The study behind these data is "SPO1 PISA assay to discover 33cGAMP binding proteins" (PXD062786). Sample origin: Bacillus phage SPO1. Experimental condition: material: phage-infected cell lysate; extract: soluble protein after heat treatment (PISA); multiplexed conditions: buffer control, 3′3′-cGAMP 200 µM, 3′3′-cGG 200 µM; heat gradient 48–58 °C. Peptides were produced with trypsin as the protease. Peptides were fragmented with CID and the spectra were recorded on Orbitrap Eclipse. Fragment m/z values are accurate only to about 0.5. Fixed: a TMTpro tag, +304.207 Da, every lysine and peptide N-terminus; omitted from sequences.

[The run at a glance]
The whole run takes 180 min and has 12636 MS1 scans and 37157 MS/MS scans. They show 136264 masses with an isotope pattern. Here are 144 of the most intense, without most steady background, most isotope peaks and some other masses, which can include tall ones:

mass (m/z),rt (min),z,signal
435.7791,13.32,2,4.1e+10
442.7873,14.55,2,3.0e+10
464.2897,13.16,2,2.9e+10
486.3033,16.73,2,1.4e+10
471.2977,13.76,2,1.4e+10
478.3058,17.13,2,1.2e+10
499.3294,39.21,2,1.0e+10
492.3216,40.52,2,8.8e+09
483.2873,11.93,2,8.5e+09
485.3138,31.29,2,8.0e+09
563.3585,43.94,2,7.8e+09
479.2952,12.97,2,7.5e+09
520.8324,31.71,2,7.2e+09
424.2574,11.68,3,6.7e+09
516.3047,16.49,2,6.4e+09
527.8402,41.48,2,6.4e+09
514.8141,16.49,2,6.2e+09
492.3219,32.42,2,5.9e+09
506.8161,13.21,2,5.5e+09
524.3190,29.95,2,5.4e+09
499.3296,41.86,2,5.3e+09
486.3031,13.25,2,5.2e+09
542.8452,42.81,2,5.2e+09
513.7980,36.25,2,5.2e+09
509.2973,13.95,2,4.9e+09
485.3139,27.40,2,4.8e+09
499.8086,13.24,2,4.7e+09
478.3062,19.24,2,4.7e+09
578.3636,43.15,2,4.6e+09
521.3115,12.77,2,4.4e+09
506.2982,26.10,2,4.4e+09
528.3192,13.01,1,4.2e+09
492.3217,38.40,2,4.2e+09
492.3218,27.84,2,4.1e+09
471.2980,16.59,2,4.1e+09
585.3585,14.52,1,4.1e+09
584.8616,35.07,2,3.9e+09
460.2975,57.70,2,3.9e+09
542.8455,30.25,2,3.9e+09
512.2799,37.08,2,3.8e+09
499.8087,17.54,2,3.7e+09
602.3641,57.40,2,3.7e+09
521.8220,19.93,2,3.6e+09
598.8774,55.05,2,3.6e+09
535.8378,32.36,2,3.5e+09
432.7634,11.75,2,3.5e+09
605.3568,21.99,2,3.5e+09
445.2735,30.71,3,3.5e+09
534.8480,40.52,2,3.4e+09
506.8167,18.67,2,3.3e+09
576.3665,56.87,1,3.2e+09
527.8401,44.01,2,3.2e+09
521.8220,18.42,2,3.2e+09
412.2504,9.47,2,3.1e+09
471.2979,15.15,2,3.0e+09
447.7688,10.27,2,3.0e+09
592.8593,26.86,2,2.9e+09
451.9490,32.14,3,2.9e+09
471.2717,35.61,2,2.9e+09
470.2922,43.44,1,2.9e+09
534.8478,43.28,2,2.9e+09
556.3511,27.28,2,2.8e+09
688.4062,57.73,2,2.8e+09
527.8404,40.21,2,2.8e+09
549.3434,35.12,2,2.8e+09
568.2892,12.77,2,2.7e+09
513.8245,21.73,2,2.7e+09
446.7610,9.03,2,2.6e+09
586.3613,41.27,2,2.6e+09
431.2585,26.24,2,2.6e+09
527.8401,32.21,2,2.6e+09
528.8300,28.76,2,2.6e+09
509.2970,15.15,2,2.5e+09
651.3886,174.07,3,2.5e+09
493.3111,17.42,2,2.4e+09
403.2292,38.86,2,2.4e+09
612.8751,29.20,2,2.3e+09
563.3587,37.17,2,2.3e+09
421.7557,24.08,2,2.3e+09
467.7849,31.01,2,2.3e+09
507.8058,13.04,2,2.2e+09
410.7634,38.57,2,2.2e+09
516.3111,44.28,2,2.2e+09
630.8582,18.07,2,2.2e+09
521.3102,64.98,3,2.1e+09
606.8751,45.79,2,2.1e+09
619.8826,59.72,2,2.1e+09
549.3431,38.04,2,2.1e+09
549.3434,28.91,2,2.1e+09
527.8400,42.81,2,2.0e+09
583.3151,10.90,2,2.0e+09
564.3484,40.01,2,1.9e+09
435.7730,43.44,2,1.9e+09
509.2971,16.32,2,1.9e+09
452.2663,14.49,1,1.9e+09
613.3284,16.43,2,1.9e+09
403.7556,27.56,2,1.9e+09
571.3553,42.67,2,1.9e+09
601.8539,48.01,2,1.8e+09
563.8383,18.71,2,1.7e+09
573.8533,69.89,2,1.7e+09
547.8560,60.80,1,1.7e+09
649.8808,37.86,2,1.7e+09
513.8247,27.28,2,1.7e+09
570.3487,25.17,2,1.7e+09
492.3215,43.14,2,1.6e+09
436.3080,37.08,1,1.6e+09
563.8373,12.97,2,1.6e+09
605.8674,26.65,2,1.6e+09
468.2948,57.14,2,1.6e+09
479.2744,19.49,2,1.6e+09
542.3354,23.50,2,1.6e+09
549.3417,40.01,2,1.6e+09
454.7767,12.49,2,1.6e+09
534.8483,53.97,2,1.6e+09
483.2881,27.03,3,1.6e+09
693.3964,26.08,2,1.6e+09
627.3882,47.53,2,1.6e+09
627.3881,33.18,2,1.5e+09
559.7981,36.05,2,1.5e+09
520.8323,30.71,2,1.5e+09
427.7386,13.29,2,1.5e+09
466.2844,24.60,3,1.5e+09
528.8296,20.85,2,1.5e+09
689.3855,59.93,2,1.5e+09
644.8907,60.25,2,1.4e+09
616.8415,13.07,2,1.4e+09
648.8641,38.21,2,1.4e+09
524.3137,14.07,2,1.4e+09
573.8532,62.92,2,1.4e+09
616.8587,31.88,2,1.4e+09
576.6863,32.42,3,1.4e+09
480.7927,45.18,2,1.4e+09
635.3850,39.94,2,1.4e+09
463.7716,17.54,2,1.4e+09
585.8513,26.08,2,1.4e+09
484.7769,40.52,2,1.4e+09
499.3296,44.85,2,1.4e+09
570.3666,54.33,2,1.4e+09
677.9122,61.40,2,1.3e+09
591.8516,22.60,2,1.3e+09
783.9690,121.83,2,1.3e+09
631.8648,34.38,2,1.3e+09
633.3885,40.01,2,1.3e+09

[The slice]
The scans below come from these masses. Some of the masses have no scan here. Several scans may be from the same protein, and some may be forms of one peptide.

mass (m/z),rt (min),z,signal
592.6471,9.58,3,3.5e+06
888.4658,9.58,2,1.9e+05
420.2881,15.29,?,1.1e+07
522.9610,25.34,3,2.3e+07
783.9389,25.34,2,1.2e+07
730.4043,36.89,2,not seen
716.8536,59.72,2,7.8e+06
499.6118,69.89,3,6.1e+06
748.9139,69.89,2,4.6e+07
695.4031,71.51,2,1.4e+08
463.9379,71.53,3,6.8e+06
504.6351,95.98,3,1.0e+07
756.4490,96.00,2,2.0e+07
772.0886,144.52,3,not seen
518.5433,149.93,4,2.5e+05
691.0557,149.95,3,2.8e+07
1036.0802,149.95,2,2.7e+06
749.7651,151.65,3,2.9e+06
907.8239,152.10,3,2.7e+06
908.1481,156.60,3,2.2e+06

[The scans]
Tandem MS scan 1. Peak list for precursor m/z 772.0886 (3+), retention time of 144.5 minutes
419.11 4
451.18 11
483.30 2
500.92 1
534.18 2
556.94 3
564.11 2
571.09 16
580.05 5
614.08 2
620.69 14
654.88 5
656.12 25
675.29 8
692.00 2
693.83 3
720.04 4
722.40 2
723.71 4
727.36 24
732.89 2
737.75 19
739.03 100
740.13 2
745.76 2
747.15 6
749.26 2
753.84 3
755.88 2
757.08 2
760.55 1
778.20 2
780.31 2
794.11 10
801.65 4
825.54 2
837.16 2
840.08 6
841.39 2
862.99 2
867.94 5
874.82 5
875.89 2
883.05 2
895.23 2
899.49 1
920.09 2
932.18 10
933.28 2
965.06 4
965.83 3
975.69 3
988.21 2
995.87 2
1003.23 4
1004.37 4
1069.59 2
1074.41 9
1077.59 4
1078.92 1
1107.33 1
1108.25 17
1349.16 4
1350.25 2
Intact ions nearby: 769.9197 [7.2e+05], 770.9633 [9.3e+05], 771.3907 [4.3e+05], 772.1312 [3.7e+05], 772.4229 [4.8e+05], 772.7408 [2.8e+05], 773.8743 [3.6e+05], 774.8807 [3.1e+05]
Ions assigned: 451.18: y1 +K, 580.05: y2 +E, 727.36: y3 +F, 1003.23: y5 +YI, 1074.41: y6 +A, 571.09: b8++, 620.69: b9++ +V, 737.75: b11++ +AY, 794.11: b12++ +I, 867.94: b13++ +F, 932.18: b14++ +E, 656.12: b10++ or y8++
Leading candidate: SGSLEPEHVAYIFEK - confident, 99%

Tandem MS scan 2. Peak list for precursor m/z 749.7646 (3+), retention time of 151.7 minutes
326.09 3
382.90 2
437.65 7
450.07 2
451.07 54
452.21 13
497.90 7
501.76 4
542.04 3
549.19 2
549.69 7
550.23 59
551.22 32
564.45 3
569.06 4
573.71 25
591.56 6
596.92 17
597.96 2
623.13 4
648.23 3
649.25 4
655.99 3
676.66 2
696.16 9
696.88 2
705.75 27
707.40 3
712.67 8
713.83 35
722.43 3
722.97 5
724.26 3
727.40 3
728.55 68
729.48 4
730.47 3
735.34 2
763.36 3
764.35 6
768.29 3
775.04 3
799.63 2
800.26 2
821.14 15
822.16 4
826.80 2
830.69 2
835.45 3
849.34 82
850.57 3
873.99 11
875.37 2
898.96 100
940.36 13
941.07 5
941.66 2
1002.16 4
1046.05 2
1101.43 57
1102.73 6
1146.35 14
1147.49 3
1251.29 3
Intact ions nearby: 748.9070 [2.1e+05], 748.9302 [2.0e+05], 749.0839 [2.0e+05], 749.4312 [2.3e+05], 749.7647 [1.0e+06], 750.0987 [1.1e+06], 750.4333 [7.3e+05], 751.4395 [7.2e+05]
Ions assigned: 451.07: y1 +K, 550.23: y2 +V, 649.25: y3 +V, 764.35: y4 +D, 821.14: y5 +G, 1146.35: y8 +PEV, 573.71: y8++, 1101.43: b7, 713.83: b10++ +PEV, 849.34: b13++ +GDV, 898.96: b14++ +V, 452.21: y1 M+1, 822.16: y5 M+1, 1147.49: y8 M+1
Leading candidate: NQIDVQVPEVGDVVK - confident, 99%

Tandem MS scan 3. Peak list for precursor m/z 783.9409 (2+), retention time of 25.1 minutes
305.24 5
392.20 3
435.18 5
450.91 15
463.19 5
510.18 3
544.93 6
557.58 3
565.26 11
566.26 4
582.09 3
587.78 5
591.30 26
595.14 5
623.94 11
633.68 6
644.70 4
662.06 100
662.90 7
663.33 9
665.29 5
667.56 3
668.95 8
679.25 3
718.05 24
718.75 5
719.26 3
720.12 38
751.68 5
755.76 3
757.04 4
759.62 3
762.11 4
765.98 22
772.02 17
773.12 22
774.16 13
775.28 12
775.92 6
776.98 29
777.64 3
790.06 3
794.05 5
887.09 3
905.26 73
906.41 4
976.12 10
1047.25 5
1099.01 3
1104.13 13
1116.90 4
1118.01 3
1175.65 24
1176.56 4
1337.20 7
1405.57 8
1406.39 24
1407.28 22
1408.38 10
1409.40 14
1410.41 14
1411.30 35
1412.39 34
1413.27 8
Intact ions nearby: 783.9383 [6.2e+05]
Ions assigned: 450.91: y1 +K, 565.26: y2 +N, 790.06: y4 +QP, 905.26: y5 +D, 976.12: y6 +A, 1047.25: y7 +A, 1104.13: y8 +G, 463.19: b2 +SA, 591.30: b4 +GA, 776.98: b6 +AD, 772.02: y4-H2O, 773.12: y4-NH3, 435.18: a2, 662.06: y3 or b5, 566.26: y2 M+1, 774.16: y4-NH3 M+1, 906.41: y5 M+1
Leading candidate: SAGAADQPNK - confident, 99%

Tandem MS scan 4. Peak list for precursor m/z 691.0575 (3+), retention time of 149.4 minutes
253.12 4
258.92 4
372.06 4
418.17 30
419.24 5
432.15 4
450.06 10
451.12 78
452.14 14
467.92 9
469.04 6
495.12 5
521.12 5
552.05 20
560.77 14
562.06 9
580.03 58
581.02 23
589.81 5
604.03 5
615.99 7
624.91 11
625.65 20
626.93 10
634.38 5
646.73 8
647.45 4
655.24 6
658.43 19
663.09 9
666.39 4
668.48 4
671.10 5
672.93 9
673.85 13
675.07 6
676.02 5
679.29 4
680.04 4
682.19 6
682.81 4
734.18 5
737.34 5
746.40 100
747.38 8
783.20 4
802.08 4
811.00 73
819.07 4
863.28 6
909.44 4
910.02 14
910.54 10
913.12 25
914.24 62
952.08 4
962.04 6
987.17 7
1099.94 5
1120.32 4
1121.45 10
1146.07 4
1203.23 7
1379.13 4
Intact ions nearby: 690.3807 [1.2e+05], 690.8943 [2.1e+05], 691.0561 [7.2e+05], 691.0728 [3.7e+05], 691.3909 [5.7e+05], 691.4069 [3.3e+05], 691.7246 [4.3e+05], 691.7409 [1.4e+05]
Ions assigned: 451.12: y1 +K, 580.03: y2 +E, 418.17: b1 +L, 1120.32: b7, 560.77: b7++, 625.65: b8++ +E, 746.40: b10++ +EL, 811.00: b11++ +E, 562.06: y2-H2O, 495.12: b6-H2O++, 737.34: b10-H2O++, 419.24: b1 M+1, 452.14: y1 M+1, 581.02: y2 M+1
Leading candidate: LPQYNSLEELEK - probable, 90%

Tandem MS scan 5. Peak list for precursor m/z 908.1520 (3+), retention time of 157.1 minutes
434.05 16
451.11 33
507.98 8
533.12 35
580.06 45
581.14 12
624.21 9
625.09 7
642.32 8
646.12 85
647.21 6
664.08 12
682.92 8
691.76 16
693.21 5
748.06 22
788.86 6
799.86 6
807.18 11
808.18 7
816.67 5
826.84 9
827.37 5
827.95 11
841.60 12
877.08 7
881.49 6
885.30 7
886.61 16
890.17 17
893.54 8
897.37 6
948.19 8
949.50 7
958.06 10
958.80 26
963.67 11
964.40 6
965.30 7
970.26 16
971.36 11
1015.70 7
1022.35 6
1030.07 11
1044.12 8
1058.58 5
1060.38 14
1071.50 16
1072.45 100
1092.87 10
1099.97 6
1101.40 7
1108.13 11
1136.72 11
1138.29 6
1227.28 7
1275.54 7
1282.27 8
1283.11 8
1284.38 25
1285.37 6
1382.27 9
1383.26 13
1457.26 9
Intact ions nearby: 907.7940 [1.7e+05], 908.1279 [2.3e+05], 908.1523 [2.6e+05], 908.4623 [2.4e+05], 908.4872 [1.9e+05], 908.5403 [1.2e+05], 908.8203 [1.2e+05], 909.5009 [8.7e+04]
Ions assigned: 451.11: y1 +K, 580.06: y2 +E, 693.21: y3 +I, 807.18: y4 +N, 970.26: y5 +Y, 1227.28: y7 +EQ, 1060.38: y16++, 948.19: b7, 642.32: b10++ +N[+0.9840]GY, 691.76: b11++ +V, 748.06: b12++ +I, 958.80: b15++ +EQY, 1072.45: b17++ +NI, 1136.72: b18++ +E, 434.05: y1-NH3, 581.14: y2 M+1, 971.36: y5 M+1
Leading candidate: SLVTDGAN[+0.9840]GYVIEQYNIEK - probable, 90%

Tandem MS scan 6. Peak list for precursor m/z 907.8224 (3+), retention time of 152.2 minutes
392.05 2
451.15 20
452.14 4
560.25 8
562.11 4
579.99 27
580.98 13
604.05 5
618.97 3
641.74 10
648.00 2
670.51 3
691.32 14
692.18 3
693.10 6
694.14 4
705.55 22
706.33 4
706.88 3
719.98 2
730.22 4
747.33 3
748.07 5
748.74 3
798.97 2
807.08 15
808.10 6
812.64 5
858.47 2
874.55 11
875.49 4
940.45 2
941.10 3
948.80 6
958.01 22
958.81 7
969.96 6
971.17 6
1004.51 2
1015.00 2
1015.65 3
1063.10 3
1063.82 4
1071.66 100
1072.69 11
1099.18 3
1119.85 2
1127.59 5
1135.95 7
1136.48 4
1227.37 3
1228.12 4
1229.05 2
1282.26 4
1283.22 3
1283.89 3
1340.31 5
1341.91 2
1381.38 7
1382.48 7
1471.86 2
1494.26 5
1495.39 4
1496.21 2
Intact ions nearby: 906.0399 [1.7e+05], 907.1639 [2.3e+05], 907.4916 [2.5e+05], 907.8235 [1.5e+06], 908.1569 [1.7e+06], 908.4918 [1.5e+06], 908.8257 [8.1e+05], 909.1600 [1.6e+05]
Compared with scan 5, the neutral mass is about 0.99 Da lighter. Shared peaks include scan 5's b11++, y1, y2, y3, y4 and y7.
Ions assigned: 451.15: y1 +K, 579.99: y2 +E, 693.10: y3 +I, 807.08: y4 +N, 1227.37: y7 +EQY, 1340.31: y8 +I, 392.05: b1 +S, 604.05: b3 +LV, 560.25: b9++, 1282.26: b10 +Y, 641.74: b10++, 1381.38: b11 +V, 691.32: b11++, 958.01: b15++, 1071.66: b17++ +NI, 1135.95: b18++ +E, 562.11: y2-H2O, 452.14: y1 M+1, 580.98: y2 M+1, 808.10: y4 M+1, 1283.22: b10 M+1, 1382.48: b11 M+1
Leading candidate: SLVTDGANGYVIEQYNIEK - confident, 99%

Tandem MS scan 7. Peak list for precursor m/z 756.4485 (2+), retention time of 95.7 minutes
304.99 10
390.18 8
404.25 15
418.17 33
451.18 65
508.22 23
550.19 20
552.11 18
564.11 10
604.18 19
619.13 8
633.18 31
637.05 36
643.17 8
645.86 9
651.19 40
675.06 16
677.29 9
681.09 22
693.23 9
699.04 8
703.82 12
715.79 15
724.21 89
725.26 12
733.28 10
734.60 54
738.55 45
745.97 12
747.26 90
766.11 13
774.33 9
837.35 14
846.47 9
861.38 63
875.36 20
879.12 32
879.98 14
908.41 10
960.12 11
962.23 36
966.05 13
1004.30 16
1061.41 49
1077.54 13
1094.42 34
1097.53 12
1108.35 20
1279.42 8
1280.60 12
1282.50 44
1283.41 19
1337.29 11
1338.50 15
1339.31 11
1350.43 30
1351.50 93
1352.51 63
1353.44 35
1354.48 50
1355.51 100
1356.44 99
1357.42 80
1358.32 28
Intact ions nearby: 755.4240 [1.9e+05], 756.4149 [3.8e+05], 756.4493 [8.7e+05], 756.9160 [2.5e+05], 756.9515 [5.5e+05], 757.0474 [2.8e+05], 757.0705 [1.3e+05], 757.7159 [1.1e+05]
Ions assigned: 451.18: y1 +K, 508.22: y2 +G, 1094.42: y7, 418.17: b1 +I, 633.18: b3 +QS, 875.36: b5 +LE, 1004.30: b6 +E, 1061.41: b7 +G, 619.13: y3-H2O, 390.18: a1, 747.26: precursor-H2O++
Leading candidate: IQSLEEGK - confident, 99%

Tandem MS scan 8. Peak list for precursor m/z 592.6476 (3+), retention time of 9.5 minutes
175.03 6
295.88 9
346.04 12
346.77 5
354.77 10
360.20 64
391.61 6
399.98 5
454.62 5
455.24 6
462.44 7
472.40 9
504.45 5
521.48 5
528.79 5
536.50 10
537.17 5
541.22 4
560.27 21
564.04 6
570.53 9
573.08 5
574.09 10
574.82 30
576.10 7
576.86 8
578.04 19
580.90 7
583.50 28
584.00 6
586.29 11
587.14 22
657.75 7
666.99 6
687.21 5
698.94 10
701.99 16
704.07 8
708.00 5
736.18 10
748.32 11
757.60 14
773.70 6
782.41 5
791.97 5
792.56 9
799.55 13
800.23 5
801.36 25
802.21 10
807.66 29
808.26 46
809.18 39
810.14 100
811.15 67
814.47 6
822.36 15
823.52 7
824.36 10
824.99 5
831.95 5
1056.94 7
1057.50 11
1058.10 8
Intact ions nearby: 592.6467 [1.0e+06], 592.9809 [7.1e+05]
Ions assigned: 175.03: y1 +R, 462.44: y4 +TVS, 1057.50: y9, 295.88: b2++ +RE, 360.20: b3++ +E, 657.75: b8++, 801.36: b11++ +TVS, 799.55: b4-NH3, 792.56: b11-H2O++
Leading candidate: REEPQQQNTVSR - confident, 99%

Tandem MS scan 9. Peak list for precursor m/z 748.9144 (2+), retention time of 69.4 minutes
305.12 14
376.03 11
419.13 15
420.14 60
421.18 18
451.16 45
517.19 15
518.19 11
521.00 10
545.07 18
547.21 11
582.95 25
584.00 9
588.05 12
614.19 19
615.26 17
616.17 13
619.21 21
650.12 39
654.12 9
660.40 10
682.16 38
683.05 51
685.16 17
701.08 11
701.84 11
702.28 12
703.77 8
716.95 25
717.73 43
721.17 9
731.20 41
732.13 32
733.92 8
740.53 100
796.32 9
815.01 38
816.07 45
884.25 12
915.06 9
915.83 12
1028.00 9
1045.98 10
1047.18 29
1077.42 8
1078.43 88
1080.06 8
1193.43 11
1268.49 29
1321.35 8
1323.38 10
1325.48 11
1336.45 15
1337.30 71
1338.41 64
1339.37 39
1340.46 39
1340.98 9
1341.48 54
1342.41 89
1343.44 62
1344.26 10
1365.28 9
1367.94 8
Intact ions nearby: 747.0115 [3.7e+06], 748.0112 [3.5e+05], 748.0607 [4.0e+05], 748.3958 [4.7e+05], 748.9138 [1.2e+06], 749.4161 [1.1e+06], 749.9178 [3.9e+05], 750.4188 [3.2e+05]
Ions assigned: 451.16: y1 +K, 614.19: y2 +Y, 701.08: y3 +S, 815.01: y4 +N, 1077.42: y6 +YV, 420.14: b1 +D, 582.95: b2 +Y, 682.16: b3 +V, 796.32: b4 +N, 654.12: a3, 421.18: b1 M+1, 584.00: b2 M+1
Leading candidate: DYVNSYK - confident, 99%

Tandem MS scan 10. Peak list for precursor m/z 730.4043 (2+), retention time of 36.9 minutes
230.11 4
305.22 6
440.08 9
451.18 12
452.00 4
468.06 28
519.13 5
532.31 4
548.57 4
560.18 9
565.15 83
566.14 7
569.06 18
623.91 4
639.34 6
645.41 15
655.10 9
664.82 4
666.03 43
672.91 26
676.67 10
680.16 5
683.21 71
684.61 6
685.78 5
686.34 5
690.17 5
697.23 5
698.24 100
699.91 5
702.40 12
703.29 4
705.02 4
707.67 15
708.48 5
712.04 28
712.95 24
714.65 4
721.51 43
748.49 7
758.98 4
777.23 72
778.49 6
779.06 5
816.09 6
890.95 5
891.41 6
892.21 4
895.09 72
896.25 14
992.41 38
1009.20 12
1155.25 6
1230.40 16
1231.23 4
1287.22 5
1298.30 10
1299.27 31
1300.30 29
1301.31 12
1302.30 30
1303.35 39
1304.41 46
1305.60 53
Ions assigned: 451.18: y1 +K, 565.15: y2 +N, 680.16: y3 +D, 777.23: y4 +P, 891.41: y5 +N, 992.41: y6 +T, 468.06: b1 +Y, 569.06: b2 +T, 683.21: b3 +N, 1009.20: b6 +PDN, 440.08: a1, 655.10: a3, 721.51: precursor-H2O++, 452.00: y1 M+1, 566.14: y2 M+1
Leading candidate: YTNPDNK - confident, 99%

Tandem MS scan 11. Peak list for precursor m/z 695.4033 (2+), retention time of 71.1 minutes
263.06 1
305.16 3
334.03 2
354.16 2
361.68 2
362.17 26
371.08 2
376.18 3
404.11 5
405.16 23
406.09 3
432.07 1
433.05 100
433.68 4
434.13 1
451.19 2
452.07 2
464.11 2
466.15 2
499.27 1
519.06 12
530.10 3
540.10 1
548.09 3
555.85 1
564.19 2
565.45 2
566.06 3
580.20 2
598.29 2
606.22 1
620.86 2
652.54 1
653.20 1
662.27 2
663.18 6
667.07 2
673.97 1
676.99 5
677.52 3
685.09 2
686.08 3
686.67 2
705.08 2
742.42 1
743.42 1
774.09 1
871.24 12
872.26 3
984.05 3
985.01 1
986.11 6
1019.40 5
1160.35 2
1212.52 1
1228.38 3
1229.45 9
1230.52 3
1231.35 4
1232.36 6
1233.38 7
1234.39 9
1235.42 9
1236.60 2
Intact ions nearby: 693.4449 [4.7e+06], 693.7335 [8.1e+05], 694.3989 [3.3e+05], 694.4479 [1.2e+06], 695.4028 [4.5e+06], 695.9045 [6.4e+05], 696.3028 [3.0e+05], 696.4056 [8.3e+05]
Ions assigned: 371.08: y3 +PVR, 598.29: y5 +VQ, 871.24: y8 +SVS, 404.11: b1 +V, 519.06: b2 +D, 1019.40: b7, 376.18: a1, 872.26: y8 M+1
Leading candidate: VDSVSVQPVR - probable, 90%

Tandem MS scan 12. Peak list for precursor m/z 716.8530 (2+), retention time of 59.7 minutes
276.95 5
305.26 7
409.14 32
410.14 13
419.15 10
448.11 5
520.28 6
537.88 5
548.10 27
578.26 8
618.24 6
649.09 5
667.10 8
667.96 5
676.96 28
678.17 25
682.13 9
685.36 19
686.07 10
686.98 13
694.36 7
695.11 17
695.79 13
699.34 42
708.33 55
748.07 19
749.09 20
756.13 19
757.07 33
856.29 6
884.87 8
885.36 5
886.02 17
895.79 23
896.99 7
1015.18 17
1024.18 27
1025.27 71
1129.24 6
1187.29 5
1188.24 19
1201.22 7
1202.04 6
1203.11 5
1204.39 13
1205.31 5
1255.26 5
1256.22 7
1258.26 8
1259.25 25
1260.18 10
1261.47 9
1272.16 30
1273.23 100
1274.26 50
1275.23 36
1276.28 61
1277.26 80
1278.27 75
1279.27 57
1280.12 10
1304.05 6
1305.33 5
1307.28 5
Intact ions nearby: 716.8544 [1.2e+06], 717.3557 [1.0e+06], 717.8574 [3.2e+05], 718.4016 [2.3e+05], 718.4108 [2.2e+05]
Ions assigned: 409.14: y3 +YAR, 537.88: y4 +E, 685.36: y5 +F, 756.13: y6 +A, 885.36: y7 +E, 419.15: b1 +N, 548.10: b2 +E, 676.96: b3 +E, 748.07: b4 +A, 1024.18: b6 +FE, 1187.29: b7 +Y, 1258.26: b8 +A, 667.10: y5-H2O, 649.09: a3
Leading candidate: NEEAFEYAR - confident, 99%

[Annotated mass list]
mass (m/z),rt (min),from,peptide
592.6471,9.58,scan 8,REEPQQQNTVSR
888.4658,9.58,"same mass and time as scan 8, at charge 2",REEPQQQNTVSR
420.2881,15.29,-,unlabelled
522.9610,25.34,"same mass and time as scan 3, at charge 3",SAGAADQPNK
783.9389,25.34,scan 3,SAGAADQPNK
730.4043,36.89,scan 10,YTNPDNK
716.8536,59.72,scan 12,NEEAFEYAR
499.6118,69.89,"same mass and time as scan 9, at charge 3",DYVNSYK
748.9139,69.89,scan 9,DYVNSYK
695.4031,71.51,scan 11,VDSVSVQPVR
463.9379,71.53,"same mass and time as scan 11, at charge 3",VDSVSVQPVR
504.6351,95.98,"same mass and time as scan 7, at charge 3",IQSLEEGK
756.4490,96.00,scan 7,IQSLEEGK
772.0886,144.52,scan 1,SGSLEPEHVAYIFEK
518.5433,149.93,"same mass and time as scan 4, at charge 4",LPQYNSLEELEK
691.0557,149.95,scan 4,LPQYNSLEELEK
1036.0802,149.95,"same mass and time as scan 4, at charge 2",LPQYNSLEELEK
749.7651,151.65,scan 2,NQIDVQVPEVGDVVK
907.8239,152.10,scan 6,SLVTDGANGYVIEQYNIEK
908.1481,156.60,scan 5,SLVTDGAN[+0.9840]GYVIEQYNIEK